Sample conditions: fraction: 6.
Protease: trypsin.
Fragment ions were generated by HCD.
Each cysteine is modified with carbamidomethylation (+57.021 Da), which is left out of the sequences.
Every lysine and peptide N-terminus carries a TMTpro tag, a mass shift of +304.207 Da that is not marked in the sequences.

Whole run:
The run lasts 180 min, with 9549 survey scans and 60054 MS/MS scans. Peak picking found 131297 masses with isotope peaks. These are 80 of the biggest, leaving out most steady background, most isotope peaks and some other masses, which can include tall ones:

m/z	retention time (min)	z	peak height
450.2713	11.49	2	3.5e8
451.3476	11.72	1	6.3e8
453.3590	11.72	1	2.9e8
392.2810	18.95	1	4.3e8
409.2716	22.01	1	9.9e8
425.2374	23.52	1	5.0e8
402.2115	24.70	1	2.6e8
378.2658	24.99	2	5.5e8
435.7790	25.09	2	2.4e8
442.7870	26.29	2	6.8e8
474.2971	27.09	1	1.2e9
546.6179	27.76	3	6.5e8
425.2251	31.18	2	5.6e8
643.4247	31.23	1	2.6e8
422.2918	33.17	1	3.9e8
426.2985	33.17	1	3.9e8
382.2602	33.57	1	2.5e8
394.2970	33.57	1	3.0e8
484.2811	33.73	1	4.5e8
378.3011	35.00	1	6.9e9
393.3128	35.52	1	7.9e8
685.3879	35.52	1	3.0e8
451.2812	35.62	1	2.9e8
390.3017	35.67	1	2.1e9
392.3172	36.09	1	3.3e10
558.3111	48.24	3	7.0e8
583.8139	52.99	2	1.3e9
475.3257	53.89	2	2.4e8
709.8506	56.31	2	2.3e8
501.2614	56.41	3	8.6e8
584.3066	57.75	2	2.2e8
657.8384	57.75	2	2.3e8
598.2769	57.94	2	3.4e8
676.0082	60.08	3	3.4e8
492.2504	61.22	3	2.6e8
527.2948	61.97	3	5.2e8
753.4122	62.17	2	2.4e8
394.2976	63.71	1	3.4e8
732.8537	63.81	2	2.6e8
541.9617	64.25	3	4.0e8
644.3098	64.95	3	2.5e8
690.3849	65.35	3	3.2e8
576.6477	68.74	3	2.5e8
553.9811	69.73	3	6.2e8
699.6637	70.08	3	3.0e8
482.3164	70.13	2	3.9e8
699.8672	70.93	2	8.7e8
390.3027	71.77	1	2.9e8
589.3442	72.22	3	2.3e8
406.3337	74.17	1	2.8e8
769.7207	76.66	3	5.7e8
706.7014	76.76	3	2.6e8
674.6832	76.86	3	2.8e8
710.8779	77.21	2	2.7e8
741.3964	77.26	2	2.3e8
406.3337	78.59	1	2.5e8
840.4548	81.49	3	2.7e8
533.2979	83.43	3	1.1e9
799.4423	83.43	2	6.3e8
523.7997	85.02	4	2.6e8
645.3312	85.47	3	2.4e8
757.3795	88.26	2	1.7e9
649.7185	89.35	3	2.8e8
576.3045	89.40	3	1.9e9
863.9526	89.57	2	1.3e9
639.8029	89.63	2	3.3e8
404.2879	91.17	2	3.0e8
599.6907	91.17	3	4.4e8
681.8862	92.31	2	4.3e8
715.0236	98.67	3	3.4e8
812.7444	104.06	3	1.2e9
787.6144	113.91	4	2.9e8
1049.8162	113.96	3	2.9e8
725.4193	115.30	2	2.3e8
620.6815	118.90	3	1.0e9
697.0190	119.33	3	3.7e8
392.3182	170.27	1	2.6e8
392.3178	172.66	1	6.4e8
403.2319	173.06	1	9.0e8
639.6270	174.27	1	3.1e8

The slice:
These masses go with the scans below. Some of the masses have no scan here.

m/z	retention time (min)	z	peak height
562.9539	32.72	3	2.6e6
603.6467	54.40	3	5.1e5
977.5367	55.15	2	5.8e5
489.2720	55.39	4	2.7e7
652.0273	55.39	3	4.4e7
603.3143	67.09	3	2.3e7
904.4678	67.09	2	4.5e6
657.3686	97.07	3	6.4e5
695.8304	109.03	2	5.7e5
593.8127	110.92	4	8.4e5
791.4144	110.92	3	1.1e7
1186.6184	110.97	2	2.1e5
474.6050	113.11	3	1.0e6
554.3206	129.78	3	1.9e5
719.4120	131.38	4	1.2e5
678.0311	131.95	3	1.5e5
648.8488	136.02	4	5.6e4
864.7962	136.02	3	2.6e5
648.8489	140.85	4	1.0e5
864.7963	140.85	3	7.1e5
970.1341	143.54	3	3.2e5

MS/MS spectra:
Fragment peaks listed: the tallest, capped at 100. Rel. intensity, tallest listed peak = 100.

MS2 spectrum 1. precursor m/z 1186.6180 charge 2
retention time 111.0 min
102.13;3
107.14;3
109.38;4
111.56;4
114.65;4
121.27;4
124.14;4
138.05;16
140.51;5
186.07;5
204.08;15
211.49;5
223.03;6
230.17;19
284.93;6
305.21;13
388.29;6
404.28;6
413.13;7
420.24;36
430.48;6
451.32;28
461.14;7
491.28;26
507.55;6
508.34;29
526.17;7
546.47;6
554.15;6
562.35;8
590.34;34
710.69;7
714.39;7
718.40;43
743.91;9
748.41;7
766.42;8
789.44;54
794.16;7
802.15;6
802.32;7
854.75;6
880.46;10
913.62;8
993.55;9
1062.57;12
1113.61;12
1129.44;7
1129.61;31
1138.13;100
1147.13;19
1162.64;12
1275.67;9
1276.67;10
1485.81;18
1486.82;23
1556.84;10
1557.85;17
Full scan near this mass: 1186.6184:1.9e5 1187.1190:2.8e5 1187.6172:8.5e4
ID: DAVQAPLNVS(+79.97)LNEEGK (confidence 99%)
Ions assigned: 305.21 is intact tag, 420.24 is b1, 451.32 is y1, 491.28 is b2, 508.34 is y2, 562.35 is a3, 590.34 is b3, 718.40 is b4, 748.41 is y4-H2O, 766.42 is y4, 789.44 is b5, 880.46 is y5, 993.55 is y6, 1062.57 is y7-H3PO4, 1113.61 is b8, 1275.67 is y9-H3PO4, 1276.67 is y9-H3PO4+i, 1485.81 is y11-H3PO4, 1486.82 is y11-H3PO4+i, 1556.84 is y12-H3PO4, 1557.85 is y12-H3PO4+i

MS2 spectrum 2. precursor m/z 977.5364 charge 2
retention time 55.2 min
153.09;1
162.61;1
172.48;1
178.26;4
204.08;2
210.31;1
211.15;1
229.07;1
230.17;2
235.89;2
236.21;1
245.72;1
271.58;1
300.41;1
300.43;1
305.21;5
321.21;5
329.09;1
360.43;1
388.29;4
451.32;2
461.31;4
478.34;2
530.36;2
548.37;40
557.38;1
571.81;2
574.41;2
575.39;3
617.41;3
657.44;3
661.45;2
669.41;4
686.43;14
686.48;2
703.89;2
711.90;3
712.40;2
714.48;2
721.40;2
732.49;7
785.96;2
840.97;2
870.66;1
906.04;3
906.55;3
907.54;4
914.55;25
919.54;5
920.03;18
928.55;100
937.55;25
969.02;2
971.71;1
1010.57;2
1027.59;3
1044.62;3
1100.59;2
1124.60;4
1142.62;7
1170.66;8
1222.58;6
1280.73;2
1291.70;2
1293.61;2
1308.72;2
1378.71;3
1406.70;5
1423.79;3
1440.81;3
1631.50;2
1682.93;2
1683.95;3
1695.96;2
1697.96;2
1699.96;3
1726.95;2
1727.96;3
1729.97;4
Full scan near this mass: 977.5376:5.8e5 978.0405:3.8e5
ID: RRS(+79.97)PPEDAIPK (confidence 95%)
Ions assigned: 305.21 is intact tag, 451.32 is y1, 461.31 is b1, 530.36 is y2-H2O, 548.37 is y2, 617.41 is b2, 661.45 is y3, 686.43 is b3-H3PO4, 714.48 is y4-H2O, 732.49 is y4, 928.55 is precursor-H3PO4^2, 969.02 is precursor-NH3^2, 1124.60 is b7-H3PO4, 1170.66 is y8, 1222.58 is b7, 1293.61 is b8, 1308.72 is b9-H3PO4, 1378.71 is a9, 1406.70 is b9

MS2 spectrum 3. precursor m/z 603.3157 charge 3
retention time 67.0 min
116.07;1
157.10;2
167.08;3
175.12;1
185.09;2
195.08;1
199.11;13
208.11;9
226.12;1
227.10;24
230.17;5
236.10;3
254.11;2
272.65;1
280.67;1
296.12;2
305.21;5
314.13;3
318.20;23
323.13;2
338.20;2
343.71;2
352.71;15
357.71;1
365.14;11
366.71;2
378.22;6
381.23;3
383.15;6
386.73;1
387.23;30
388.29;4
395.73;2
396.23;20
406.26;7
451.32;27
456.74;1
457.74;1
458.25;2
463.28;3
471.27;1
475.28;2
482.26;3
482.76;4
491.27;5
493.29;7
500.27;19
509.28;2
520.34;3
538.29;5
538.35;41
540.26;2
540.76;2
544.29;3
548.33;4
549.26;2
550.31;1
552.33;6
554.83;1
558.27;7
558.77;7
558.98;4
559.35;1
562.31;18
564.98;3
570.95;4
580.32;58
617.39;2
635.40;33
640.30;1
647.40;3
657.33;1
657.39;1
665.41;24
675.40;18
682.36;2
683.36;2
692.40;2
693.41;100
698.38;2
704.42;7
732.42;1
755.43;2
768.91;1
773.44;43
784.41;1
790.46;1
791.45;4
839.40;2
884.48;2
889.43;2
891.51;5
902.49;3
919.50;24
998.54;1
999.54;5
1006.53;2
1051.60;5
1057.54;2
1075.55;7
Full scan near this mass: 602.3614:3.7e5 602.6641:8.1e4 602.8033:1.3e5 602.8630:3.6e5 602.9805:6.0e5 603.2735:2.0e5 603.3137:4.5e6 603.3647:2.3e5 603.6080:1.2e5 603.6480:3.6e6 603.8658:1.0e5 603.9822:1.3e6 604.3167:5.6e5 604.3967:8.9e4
ID: TSSLPESS(+79.97)PSK (confidence 99%)
Ions assigned: 157.10 is int. PS-CO, 167.08 is int. PS-H2O, 185.09 is int. PS, 199.11 is int. PE-CO, 227.10 is int. PE, 296.12 is int. PES-H2O, 305.21 is intact tag, 314.13 is int. PES, 318.20 is y3^2, 352.71 is y4-H3PO4^2, 396.23 is y5-H3PO4^2, 406.26 is b1, 451.32 is y1, 475.28 is b2-H2O, 493.29 is b2, 509.28 is y7-H3PO4^2, 520.34 is y2-H2O, 538.35 is y2, 549.26 is y7-H2O^2, 552.33 is a3, 558.27 is y7^2, 558.77 is y7^2+i, 562.31 is b3-H2O, 580.32 is b3, 617.39 is y3-H2O, 635.40 is y3, 665.41 is a4, 675.40 is b4-H2O, 693.41 is b4, 704.42 is y4-H3PO4, 790.46 is b5, 791.45 is y5-H3PO4, 889.43 is y5, 891.51 is a6, 919.50 is b6, 1006.53 is b7, 1075.55 is b8-H3PO4

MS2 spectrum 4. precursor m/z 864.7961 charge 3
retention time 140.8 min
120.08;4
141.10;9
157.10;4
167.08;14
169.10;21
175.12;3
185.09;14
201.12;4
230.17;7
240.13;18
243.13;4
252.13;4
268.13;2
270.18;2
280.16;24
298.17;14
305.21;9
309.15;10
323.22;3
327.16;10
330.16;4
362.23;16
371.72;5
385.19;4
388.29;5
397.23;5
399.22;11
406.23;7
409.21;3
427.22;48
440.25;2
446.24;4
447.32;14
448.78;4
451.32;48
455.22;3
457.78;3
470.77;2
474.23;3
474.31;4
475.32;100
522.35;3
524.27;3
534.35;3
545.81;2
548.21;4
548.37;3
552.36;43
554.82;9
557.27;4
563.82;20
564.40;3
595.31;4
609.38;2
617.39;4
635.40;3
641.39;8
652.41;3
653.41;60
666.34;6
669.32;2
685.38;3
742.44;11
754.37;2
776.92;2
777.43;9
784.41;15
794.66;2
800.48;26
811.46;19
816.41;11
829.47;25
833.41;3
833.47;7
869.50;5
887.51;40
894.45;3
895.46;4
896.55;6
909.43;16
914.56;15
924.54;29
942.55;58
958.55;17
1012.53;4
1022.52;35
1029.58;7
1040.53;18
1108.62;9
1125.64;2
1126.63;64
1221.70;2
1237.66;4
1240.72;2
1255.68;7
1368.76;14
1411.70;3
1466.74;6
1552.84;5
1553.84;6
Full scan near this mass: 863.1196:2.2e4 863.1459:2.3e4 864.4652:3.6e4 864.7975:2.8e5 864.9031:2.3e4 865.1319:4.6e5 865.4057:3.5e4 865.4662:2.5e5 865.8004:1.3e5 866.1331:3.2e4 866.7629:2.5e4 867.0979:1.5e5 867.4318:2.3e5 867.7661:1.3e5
ID: GIPS(+79.97)TSIPSLEPAASFTTK (confidence 85%); GIPST(+79.97)SIPSLEPAASFTTK (confidence 10%)
The fragments leave the site open.
Ions assigned, taking the likeliest candidate: 120.08 is immonium F, 141.10 is int. PA-CO, 157.10 is int. PS-CO, 167.08 is int. PS-H2O, 169.10 is int. PA, 185.09 is int. PS, 201.12 is int. SI, 240.13 is int. PAA, 243.13 is int. LE, 280.16 is int. SIP-H2O, 298.17 is int. SIP, 305.21 is intact tag, 327.16 is int. PAAS, 330.16 is int. SLE, 362.23 is b1, 399.22 is int. TSIP, 427.22 is int. PSLE, 447.32 is a2, 451.32 is y1, 470.77 is y6-H2O^2, 474.23 is int. PAASF, 475.32 is b2, 524.27 is int. PSLEP, 534.35 is y2-H2O, 552.36 is y2, 554.82 is y8-H2O^2, 563.82 is y8^2, 595.31 is int. PSLEPA, 635.40 is y3-H2O, 641.39 is b4-H3PO4, 653.41 is y3, 742.44 is b5-H3PO4, 776.92 is y12^2, 800.48 is y4, 829.47 is b6-H3PO4, 833.47 is y13^2, 869.50 is y5-H2O, 887.51 is y5, 909.43 is b6-H2O, 942.55 is b7-H3PO4, 958.55 is y6, 1012.53 is a7, 1022.52 is b7-H2O, 1029.58 is y7, 1040.53 is b7, 1108.62 is y8-H2O, 1126.63 is y8, 1237.66 is y9-H2O, 1255.68 is y9, 1368.76 is y10, 1466.74 is b11, 1552.84 is y12, 1553.84 is y12+i

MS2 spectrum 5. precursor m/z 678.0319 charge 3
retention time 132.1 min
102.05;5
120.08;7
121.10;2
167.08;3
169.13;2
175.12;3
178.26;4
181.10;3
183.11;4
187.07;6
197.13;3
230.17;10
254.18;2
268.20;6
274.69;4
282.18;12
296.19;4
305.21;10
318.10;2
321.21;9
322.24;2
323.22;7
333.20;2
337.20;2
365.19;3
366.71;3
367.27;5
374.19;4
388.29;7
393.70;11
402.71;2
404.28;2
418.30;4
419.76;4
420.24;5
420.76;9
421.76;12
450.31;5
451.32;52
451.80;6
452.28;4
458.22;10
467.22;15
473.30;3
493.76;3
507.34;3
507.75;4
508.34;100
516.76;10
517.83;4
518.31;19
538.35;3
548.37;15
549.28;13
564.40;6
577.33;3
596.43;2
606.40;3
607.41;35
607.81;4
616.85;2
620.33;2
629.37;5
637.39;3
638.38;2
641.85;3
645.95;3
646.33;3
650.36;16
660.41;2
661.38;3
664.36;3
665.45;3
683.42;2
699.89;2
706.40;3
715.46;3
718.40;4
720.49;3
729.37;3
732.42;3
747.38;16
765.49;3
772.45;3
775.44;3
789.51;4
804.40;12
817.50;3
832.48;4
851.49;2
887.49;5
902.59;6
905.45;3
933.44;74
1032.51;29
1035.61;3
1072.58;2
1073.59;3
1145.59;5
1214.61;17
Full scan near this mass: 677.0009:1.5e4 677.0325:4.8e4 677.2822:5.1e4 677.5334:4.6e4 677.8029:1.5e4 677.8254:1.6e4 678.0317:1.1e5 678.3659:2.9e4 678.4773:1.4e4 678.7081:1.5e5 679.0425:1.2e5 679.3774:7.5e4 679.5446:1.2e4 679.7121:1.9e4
ID: DEPTGEVLS(+79.97)LVGK (confidence 99%)
Ions assigned: 102.05 is immonium E, 187.07 is int. GE, 305.21 is intact tag, 420.24 is b1, 451.32 is y1, 451.80 is y6-H3PO4^2, 508.34 is y2, 549.28 is b2, 607.41 is y3, 646.33 is b3, 720.49 is y4, 729.37 is b4-H2O, 747.38 is b4, 789.51 is y5-H3PO4, 804.40 is b5, 887.49 is y5, 902.59 is y6-H3PO4, 905.45 is a6, 933.44 is b6, 1032.51 is b7, 1145.59 is b8, 1214.61 is b9-H3PO4

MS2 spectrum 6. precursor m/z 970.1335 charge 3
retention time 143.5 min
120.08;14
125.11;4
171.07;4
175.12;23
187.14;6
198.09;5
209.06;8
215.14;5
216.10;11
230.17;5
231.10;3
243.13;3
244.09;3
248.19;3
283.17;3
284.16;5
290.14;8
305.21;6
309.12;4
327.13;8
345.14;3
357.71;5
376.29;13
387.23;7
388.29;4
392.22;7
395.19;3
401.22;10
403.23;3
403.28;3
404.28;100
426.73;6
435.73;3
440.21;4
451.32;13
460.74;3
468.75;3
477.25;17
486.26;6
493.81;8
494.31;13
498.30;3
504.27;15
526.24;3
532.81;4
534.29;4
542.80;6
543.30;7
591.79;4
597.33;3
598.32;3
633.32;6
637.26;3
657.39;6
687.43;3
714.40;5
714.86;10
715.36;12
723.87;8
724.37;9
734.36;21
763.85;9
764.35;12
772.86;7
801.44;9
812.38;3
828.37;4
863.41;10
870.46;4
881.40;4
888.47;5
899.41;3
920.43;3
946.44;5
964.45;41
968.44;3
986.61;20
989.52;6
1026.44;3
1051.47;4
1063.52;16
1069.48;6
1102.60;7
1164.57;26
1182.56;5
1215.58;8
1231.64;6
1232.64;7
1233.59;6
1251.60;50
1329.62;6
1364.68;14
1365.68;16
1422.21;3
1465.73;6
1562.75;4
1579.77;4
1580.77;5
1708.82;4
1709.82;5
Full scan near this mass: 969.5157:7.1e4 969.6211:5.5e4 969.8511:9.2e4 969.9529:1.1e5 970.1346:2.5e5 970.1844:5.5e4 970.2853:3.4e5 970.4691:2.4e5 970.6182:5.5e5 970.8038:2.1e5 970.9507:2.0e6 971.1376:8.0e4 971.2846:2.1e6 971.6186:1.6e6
ID: VPS(+79.97)SGSSTLENTLSTVTETETLDR (confidence 50%); VPSS(+79.97)GSSTLENTLSTVTETETLDR (confidence 45%)
The fragments leave the site open.
Ions assigned, taking the likeliest candidate: 175.12 is y1, 187.14 is int. TL-CO, 198.09 is int. NT-H2O, 215.14 is int. TL, 216.10 is int. NT, 231.10 is int. TE, 243.13 is int. LE, 244.09 is int. EN, 290.14 is y2, 305.21 is intact tag, 327.13 is int. ENT-H2O, 345.14 is int. ENT, 376.29 is a1, 403.23 is y3, 404.28 is b1, 504.27 is y4, 633.32 is y5, 657.39 is b4-H3PO4, 714.40 is b5-H3PO4, 734.36 is y6, 801.44 is b6-H3PO4, 812.38 is b5, 863.41 is y7, 881.40 is b6-H2O, 888.47 is b7-H3PO4, 899.41 is b6, 946.44 is y8-H2O, 964.45 is y8, 968.44 is b7-H2O, 989.52 is b8-H3PO4, 1063.52 is y9, 1069.48 is b8-H2O, 1102.60 is b9-H3PO4, 1164.57 is y10, 1182.56 is b9-H2O, 1231.64 is b10-H3PO4, 1232.64 is b10-H3PO4+i, 1233.59 is y11-H2O, 1251.60 is y11, 1329.62 is b10, 1364.68 is y12, 1365.68 is y12+i, 1465.73 is y13, 1562.75 is y14-NH3, 1579.77 is y14, 1580.77 is y14+i, 1708.82 is y15, 1709.82 is y15+i

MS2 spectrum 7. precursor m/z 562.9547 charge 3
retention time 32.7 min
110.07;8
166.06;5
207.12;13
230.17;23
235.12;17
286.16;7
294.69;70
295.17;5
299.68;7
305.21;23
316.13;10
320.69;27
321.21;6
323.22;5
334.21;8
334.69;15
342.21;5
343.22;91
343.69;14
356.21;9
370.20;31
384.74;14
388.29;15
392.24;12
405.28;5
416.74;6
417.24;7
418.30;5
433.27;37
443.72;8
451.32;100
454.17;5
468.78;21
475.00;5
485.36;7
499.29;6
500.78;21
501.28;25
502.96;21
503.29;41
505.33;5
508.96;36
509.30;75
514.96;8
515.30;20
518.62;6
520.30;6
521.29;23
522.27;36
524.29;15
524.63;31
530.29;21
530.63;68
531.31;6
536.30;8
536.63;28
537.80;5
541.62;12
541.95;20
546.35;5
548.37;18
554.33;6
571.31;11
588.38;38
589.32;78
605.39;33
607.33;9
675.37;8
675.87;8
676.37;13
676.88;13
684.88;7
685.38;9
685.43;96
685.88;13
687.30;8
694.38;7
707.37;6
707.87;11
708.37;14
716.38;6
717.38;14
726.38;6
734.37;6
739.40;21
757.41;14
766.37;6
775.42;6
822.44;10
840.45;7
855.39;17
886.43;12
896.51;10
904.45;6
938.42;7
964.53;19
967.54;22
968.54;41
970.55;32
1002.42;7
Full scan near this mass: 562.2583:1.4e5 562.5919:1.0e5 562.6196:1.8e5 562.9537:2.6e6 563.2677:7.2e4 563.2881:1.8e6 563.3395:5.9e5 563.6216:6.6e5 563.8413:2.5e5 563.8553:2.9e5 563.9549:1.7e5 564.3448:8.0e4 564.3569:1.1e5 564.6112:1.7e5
ID: QSS(+79.97)PAM(+15.99)PHK (confidence 95%)
Ions assigned: 110.07 is immonium H, 294.69 is y2^2, 305.21 is intact tag, 316.13 is int. PAM(+15.99), 343.22 is y3^2, 384.74 is y4-CH4SO^2, 405.28 is a1, 416.74 is y4^2, 433.27 is b1, 451.32 is y1, 468.78 is y6-CH4SO^2, 500.78 is y6^2, 501.28 is y6^2+i, 520.30 is b2, 530.29 is precursor-H3PO4^3, 541.62 is precursor-CH4SO^3, 541.95 is precursor-CH4SO^3+i, 588.38 is y2, 589.32 is b3-H3PO4, 685.43 is y3, 687.30 is b3, 757.41 is b5-H3PO4, 855.39 is b5, 904.45 is b6-H3PO4, 938.42 is b6-CH4SO, 1002.42 is b6

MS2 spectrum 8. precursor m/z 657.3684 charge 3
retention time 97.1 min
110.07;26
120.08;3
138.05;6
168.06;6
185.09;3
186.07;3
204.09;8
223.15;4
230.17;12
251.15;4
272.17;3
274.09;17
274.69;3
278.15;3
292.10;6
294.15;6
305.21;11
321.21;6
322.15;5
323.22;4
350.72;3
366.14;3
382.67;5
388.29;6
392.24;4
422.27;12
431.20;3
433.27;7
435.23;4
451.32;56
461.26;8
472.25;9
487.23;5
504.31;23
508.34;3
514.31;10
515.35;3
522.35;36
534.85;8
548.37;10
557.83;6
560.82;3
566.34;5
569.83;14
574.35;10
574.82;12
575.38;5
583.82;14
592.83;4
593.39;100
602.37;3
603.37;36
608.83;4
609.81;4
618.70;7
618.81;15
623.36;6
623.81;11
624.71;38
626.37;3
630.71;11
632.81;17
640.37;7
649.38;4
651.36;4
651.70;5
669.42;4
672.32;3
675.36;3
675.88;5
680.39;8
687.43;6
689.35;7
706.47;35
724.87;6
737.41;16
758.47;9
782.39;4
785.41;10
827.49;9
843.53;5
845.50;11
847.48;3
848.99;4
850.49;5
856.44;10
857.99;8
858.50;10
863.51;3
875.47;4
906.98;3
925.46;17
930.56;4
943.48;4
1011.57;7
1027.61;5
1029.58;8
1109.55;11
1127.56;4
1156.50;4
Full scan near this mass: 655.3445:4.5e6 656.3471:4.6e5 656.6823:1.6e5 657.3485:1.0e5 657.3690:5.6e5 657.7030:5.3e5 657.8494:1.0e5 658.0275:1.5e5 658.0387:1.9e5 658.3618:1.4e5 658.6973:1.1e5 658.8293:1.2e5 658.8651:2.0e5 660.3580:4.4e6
ID: SS(+79.97)LLASPSHIAAK (confidence 95%)
Ions assigned: 110.07 is immonium H, 185.09 is int. SP, 223.15 is int. HI-CO, 251.15 is int. HI, 305.21 is intact tag, 322.15 is int. PSH, 392.24 is b1, 422.27 is y5^2, 435.23 is int. PSHI, 451.32 is y1, 461.26 is b2-H3PO4, 514.31 is y7^2, 522.35 is y2, 557.83 is y8^2, 574.35 is b3-H3PO4, 575.38 is y3-H2O, 583.82 is b9-H3PO4^2, 593.39 is y3, 623.81 is b9-H2O^2, 624.71 is precursor-H3PO4^3, 632.81 is b9^2, 640.37 is b10-H3PO4^2, 651.36 is precursor-H2O^3, 651.70 is precursor-H2O^3+i, 672.32 is b3, 675.88 is b11-H3PO4^2, 687.43 is b4-H3PO4, 689.35 is b10^2, 706.47 is y4, 724.87 is b11^2, 758.47 is b5-H3PO4, 785.41 is b4, 843.53 is y5, 845.50 is b6-H3PO4, 856.44 is b5, 925.46 is b6-H2O, 930.56 is y6, 943.48 is b6, 1027.61 is y7, 1029.58 is b8-H3PO4, 1109.55 is b8-H2O, 1127.56 is b8

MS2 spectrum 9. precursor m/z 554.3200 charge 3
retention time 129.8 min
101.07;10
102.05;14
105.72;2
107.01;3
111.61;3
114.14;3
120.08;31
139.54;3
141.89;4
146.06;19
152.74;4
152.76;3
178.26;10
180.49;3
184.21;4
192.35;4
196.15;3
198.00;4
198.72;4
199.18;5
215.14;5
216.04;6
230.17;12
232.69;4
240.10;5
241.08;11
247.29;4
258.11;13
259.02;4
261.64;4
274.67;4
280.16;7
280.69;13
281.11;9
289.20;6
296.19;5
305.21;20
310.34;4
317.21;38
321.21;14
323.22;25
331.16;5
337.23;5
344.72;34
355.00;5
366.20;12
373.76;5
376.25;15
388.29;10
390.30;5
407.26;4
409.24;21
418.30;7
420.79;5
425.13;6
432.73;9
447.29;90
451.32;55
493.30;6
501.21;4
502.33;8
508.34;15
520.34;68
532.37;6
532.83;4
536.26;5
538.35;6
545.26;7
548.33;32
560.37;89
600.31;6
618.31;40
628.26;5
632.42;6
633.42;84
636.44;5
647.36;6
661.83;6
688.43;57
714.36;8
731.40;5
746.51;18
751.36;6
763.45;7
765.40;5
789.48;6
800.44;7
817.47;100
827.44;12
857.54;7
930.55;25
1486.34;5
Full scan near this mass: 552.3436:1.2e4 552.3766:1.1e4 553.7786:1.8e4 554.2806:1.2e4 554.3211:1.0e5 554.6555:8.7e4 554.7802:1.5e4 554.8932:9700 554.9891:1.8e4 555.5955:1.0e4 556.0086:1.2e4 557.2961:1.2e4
ID: AALQELLS(+79.97)K (confidence 99%)
Ions assigned: 101.07 is immonium Q, 102.05 is immonium E, 240.10 is int. QE-H2O, 258.11 is int. QE, 305.21 is intact tag, 317.21 is y3-H3PO4^2, 366.20 is y3^2, 373.76 is y4-H3PO4^2, 376.25 is b1, 447.29 is b2, 451.32 is y1, 520.34 is y2-H3PO4, 532.37 is a3, 560.37 is b3, 600.31 is y2-H2O, 618.31 is y2, 633.42 is y3-H3PO4, 688.43 is b4, 731.40 is y3, 746.51 is y4-H3PO4, 789.48 is a5, 800.44 is b5-NH3, 817.47 is b5, 930.55 is b6

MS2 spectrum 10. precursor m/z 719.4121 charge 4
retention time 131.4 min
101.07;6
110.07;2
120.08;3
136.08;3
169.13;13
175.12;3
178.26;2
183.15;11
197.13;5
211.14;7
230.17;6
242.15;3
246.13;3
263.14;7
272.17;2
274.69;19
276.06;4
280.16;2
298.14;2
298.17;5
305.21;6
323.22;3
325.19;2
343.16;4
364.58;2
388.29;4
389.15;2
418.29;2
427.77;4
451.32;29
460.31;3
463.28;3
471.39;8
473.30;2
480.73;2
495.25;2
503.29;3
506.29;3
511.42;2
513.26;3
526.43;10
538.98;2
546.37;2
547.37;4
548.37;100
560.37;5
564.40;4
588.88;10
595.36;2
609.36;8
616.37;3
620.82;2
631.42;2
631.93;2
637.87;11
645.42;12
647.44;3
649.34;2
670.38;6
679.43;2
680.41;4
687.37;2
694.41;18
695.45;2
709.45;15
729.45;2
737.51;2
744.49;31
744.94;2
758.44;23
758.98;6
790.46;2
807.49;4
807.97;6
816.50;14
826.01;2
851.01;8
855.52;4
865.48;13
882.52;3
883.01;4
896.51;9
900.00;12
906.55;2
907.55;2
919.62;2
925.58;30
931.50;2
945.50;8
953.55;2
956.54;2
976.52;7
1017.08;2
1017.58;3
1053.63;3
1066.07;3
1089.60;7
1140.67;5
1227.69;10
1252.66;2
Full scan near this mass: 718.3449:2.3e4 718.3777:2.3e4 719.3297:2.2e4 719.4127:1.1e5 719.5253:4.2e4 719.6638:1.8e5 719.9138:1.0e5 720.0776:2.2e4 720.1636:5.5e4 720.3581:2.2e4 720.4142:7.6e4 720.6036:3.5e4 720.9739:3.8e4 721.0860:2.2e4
ID: KLS(+79.97)SIGIQVDCIQPVPK (confidence 95%)
Ions assigned: 101.07 is immonium Q, 169.13 is int. PV-CO, 197.13 is int. PV, 242.15 is int. IQ, 274.69 is y2^2, 276.06 is int. DC, 305.21 is intact tag, 325.19 is int. QPV, 343.16 is int. QVD, 389.15 is int. DCI, 451.32 is y1, 460.31 is b3-H3PO4^2, 548.37 is y2, 560.37 is b5-H3PO4^2, 588.88 is b6-H3PO4^2, 609.36 is b5^2, 637.87 is b6^2, 645.42 is b7-H3PO4^2, 647.44 is y3, 694.41 is b7^2, 709.45 is b8-H3PO4^2, 737.51 is b1, 744.49 is y4, 758.44 is b8^2, 758.98 is b9-H3PO4^2, 807.97 is b9^2, 816.50 is b10-H3PO4^2, 855.52 is y5-NH3, 865.48 is b10^2, 896.51 is b11-H3PO4^2, 919.62 is b3-H3PO4, 945.50 is b11^2, 1017.08 is b13-H3PO4^2, 1017.58 is b13-H3PO4^2+i, 1066.07 is b13^2

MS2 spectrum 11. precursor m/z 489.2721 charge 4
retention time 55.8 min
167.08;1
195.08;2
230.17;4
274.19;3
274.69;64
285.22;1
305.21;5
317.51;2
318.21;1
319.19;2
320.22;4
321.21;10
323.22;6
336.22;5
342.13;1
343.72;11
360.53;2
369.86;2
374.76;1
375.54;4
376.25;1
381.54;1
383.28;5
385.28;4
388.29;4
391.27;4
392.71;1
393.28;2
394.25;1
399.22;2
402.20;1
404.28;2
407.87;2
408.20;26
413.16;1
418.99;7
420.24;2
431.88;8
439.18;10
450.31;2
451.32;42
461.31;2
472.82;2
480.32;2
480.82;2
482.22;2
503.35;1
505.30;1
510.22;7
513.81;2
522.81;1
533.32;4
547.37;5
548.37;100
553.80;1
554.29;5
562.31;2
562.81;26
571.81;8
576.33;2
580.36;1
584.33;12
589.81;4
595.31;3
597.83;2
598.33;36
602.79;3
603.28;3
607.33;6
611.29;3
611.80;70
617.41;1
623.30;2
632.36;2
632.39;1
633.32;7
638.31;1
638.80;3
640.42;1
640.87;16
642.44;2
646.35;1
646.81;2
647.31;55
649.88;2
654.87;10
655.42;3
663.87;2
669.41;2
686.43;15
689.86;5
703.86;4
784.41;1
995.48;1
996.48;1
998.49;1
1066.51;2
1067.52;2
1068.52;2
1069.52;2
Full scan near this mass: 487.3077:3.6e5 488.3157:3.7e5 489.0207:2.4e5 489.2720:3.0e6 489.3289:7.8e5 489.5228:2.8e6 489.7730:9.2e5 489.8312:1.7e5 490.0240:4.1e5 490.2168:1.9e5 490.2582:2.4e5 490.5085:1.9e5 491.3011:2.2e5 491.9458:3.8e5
Same neutral mass as scan 2, at another charge. Recurring here: scan 2's b1, b2, y1 and y2.
ID: RRS(+79.97)PPEDAIPK (confidence 99%)
Ions assigned: 274.69 is y2^2, 305.21 is intact tag, 342.13 is int. PED, 343.72 is b3-H3PO4^2, 369.86 is b6^3, 392.71 is b3^2, 408.20 is b7^3, 413.16 is int. PEDA, 431.88 is b8^3, 439.18 is int. PPED, 451.32 is y1, 461.31 is b1, 505.30 is b6-H3PO4^2, 510.22 is int. PPEDA, 548.37 is y2, 554.29 is b6^2, 562.81 is b7-H3PO4^2, 598.33 is b8-H3PO4^2, 602.79 is b7-H2O^2, 603.28 is b7-NH3^2, 611.80 is b7^2, 617.41 is b2, 623.30 is int. PPEDAI, 638.31 is b8-H2O^2, 638.80 is b8-NH3^2, 647.31 is b8^2, 654.87 is b9-H3PO4^2, 686.43 is b3-H3PO4, 703.86 is b9^2, 784.41 is b3

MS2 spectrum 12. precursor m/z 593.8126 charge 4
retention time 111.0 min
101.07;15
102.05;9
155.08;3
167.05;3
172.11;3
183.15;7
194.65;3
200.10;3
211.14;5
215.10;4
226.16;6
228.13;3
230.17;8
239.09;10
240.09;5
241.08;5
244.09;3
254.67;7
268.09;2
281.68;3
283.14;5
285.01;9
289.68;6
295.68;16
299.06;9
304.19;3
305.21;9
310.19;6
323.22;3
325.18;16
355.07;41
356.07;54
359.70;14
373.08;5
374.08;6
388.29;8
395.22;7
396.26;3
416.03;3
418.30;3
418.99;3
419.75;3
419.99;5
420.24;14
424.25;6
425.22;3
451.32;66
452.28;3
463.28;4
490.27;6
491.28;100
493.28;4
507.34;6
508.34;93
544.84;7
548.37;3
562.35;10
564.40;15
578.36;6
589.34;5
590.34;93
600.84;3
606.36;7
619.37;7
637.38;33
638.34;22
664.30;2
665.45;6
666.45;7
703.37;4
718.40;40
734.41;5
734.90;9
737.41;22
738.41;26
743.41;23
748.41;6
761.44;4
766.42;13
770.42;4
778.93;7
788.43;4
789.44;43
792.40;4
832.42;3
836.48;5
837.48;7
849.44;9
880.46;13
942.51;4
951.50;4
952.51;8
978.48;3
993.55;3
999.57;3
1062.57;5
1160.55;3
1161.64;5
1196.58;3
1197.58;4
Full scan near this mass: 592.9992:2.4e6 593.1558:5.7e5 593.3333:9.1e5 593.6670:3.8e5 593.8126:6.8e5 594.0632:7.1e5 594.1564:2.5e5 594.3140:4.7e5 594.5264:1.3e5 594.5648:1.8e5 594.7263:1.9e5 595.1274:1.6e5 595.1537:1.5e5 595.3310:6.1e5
Same neutral mass as scan 1, in a different charge state and at about the same time. Shared peaks include that scan's b3, b4, b5, y1, y2, y4, y5 and y6.
ID: DAVQAPLNVS(+79.97)LNEEGK (confidence 99%)
Ions assigned: 101.07 is immonium Q, 102.05 is immonium E, 172.11 is int. QA-CO, 183.15 is int. PL-CO, 200.10 is int. QA, 211.14 is int. PL, 226.16 is y1^2, 228.13 is int. VQ, 244.09 is int. NE, 254.67 is y2^2, 305.21 is intact tag, 310.19 is y3-H2O^2, 325.18 is int. PLN, 420.24 is b1, 424.25 is int. PLNV, 451.32 is y1, 463.28 is a2, 491.28 is b2, 508.34 is y2, 562.35 is a3, 590.34 is b3, 619.37 is y3-H2O, 637.38 is y3, 638.34 is y9-H3PO4^2, 718.40 is b4, 743.41 is y11-H3PO4^2, 748.41 is y4-H2O, 761.44 is a5, 766.42 is y4, 778.93 is y12-H3PO4^2, 789.44 is b5, 792.40 is y11^2, 880.46 is y5, 993.55 is y6, 999.57 is b7, 1062.57 is y7-H3PO4, 1160.55 is y7, 1161.64 is y8-H3PO4

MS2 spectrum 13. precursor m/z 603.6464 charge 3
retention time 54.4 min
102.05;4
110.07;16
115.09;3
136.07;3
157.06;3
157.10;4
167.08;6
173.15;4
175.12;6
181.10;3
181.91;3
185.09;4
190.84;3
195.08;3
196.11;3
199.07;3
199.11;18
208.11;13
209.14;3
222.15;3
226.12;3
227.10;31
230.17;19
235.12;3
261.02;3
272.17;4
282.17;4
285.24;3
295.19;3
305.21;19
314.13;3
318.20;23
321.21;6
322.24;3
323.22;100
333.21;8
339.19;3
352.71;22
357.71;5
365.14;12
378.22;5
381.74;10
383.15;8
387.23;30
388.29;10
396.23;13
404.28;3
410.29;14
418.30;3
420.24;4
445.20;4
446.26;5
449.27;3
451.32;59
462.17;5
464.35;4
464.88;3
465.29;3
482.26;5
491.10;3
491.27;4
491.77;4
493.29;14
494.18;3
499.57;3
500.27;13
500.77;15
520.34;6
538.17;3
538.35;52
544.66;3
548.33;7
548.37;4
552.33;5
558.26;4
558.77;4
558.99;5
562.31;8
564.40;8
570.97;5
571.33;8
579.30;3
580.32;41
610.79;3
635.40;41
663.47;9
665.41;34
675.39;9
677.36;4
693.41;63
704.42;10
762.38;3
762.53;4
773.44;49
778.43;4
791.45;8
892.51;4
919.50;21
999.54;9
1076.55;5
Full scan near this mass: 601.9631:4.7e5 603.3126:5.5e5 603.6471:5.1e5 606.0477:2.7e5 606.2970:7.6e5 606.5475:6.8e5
ID: TSSLPESS(+79.97)PSK isolated at M+1 (confidence 85%)
Ions assigned: 102.05 is immonium E, 305.21 is intact tag, 314.13 is int. PES, 318.20 is y3^2, 352.71 is y4-H3PO4^2, 396.23 is y5-H3PO4^2, 451.32 is y1, 465.29 is a2, 493.29 is b2, 520.34 is y2-H2O, 538.35 is y2, 552.33 is a3, 558.26 is y7^2, 558.77 is y7^2+i, 562.31 is b3-H2O, 580.32 is b3, 635.40 is y3, 665.41 is a4, 675.39 is b4-H2O, 693.41 is b4, 704.42 is y4-H3PO4, 791.45 is y5-H3PO4, 919.50 is b6

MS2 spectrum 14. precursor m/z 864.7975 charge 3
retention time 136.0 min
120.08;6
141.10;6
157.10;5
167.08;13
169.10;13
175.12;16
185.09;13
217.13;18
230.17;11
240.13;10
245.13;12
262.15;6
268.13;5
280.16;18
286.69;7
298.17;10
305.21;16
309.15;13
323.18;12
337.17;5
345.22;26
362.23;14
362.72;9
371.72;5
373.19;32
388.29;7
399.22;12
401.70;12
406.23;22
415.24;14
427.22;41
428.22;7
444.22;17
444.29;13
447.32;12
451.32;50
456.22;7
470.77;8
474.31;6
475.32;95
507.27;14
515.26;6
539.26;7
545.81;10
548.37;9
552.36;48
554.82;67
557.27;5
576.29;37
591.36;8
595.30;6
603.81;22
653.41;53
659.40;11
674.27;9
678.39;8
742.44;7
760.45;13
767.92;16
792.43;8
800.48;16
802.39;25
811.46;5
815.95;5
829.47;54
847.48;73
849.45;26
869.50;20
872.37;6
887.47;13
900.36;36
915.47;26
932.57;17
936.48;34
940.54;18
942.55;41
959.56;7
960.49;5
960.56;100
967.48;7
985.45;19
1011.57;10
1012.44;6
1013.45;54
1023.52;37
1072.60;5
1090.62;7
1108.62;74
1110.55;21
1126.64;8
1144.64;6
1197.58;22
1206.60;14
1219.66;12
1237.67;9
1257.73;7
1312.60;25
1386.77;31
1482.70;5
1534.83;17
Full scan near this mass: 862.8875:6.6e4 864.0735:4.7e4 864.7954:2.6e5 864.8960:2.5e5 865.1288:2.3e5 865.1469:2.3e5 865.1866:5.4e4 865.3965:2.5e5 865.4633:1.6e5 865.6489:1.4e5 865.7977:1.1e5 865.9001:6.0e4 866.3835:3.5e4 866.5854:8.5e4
The same precursor as scan 4, but 5 min earlier. A modification may sit on another residue here, which would move the fragments between the two sites. Recurring here: that scan's b1, b2, y1, y2, y3 and y4.
ID: GIPSTSIPSLEPAAS(+79.97)FTTK (confidence 99%)
Ions assigned: 120.08 is immonium F, 141.10 is int. PA-CO, 157.10 is int. PS-CO, 167.08 is int. PS-H2O, 169.10 is int. PA, 185.09 is int. PS, 240.13 is int. PAA, 280.16 is int. IPS-H2O, 298.17 is int. IPS, 305.21 is intact tag, 362.23 is b1, 399.22 is int. IPST, 427.22 is int. PSLE, 447.32 is a2, 451.32 is y1, 470.77 is y6-H3PO4^2, 475.32 is b2, 552.36 is y2, 554.82 is y8-H3PO4^2, 595.30 is int. PSLEPA, 603.81 is y8^2, 653.41 is y3, 659.40 is b4, 742.44 is b5-H2O, 760.45 is b5, 767.92 is y12-H3PO4^2, 800.48 is y4, 829.47 is b6-H2O, 847.48 is b6, 869.50 is y5-H3PO4, 932.57 is a7, 940.54 is y6-H3PO4, 942.55 is b7-H2O, 960.56 is b7, 967.48 is y5, 1011.57 is y7-H3PO4, 1108.62 is y8-H3PO4, 1126.64 is b9-H2O, 1144.64 is b9, 1206.60 is y8, 1237.67 is y9-H3PO4, 1257.73 is b10, 1386.77 is b11, 1534.83 is y12-H3PO4

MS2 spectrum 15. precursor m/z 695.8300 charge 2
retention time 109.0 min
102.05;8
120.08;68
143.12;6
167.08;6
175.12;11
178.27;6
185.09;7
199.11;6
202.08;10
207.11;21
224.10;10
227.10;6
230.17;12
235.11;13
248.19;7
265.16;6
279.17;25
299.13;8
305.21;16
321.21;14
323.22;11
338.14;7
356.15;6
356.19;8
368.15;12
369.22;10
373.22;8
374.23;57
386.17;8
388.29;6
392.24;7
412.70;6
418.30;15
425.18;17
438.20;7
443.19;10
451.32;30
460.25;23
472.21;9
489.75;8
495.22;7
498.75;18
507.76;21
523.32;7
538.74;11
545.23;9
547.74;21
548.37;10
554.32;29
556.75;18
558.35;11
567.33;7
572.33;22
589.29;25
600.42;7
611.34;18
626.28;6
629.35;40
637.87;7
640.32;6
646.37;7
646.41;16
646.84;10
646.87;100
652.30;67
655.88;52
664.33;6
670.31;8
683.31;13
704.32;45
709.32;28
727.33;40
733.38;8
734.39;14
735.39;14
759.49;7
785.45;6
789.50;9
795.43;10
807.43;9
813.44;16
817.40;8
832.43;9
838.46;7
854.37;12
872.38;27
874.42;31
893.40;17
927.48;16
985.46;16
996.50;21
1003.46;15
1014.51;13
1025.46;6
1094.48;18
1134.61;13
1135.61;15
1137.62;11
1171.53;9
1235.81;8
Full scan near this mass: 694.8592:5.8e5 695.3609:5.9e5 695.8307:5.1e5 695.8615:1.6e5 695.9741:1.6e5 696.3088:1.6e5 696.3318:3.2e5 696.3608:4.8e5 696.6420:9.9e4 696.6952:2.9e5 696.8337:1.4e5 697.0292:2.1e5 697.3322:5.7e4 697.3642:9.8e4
ID: S(+79.97)PTGPSNSFL (confidence 99%)
Ions assigned: 120.08 is immonium F, 279.17 is y2, 299.13 is int. PSN, 305.21 is intact tag, 356.15 is int. GPSN, 386.17 is int. PSNS, 472.21 is b1, 572.33 is b3-H3PO4, 629.35 is b4-H3PO4, 646.84 is precursor-H3PO4^2, 652.30 is b3-H2O, 664.33 is y6, 670.31 is b3, 704.32 is y7-NH3, 709.32 is b4-H2O, 727.33 is b4, 813.44 is b6-H3PO4, 893.40 is b6-H2O, 927.48 is b7-H3PO4, 1014.51 is b8-H3PO4, 1025.46 is b7, 1094.48 is b8-H2O

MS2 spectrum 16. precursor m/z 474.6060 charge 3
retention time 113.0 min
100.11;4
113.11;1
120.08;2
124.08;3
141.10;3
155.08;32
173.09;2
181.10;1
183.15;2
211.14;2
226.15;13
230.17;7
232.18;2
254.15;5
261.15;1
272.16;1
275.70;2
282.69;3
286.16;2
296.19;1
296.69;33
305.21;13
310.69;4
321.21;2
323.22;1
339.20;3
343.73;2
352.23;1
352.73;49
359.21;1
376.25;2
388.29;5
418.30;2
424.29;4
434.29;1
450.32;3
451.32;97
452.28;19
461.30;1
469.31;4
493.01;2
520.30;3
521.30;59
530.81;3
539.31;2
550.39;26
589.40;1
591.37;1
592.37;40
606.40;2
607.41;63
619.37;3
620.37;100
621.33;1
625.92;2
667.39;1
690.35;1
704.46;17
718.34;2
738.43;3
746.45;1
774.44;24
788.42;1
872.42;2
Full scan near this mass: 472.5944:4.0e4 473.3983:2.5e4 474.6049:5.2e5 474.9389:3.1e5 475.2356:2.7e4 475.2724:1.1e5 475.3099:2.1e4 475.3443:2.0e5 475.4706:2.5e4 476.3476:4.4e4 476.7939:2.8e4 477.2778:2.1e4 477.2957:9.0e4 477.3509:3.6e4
ID: FS(+79.97)VPGVK (confidence 99%)
Ions assigned: 120.08 is immonium F, 155.08 is int. PG, 254.15 is int. VPG, 275.70 is y2^2, 305.21 is intact tag, 352.73 is y4^2, 424.29 is a1, 434.29 is y1-NH3, 451.32 is y1, 452.28 is b1, 521.30 is b2-H3PO4, 550.39 is y2, 589.40 is y3-H2O, 607.41 is y3, 620.37 is b3-H3PO4, 690.35 is a3, 704.46 is y4, 718.34 is b3, 774.44 is b5-H3PO4, 872.42 is b5

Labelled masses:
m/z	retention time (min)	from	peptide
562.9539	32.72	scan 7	QSS(+79.97)PAM(+15.99)PHK
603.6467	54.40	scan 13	TSSLPESS(+79.97)PSK isolated at M+1
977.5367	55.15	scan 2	RRS(+79.97)PPEDAIPK
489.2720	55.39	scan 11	RRS(+79.97)PPEDAIPK
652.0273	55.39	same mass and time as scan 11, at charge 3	RRS(+79.97)PPEDAIPK
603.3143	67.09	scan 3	TSSLPESS(+79.97)PSK
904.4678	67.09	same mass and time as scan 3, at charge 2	TSSLPESS(+79.97)PSK
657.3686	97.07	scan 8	SS(+79.97)LLASPSHIAAK
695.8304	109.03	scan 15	S(+79.97)PTGPSNSFL
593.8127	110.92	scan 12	DAVQAPLNVS(+79.97)LNEEGK
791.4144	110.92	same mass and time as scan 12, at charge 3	DAVQAPLNVS(+79.97)LNEEGK
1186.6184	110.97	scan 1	DAVQAPLNVS(+79.97)LNEEGK
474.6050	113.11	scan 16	FS(+79.97)VPGVK
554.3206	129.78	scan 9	AALQELLS(+79.97)K
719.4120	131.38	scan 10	KLS(+79.97)SIGIQVDCIQPVPK
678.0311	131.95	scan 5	DEPTGEVLS(+79.97)LVGK
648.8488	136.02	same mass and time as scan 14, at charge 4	GIPSTSIPSLEPAAS(+79.97)FTTK
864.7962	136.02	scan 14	GIPSTSIPSLEPAAS(+79.97)FTTK
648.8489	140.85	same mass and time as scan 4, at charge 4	GIPS(+79.97)TSIPSLEPAASFTTK (site uncertain)
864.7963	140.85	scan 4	GIPS(+79.97)TSIPSLEPAASFTTK (site uncertain)
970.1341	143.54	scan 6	VPS(+79.97)SGSSTLENTLSTVTETETLDR (site uncertain)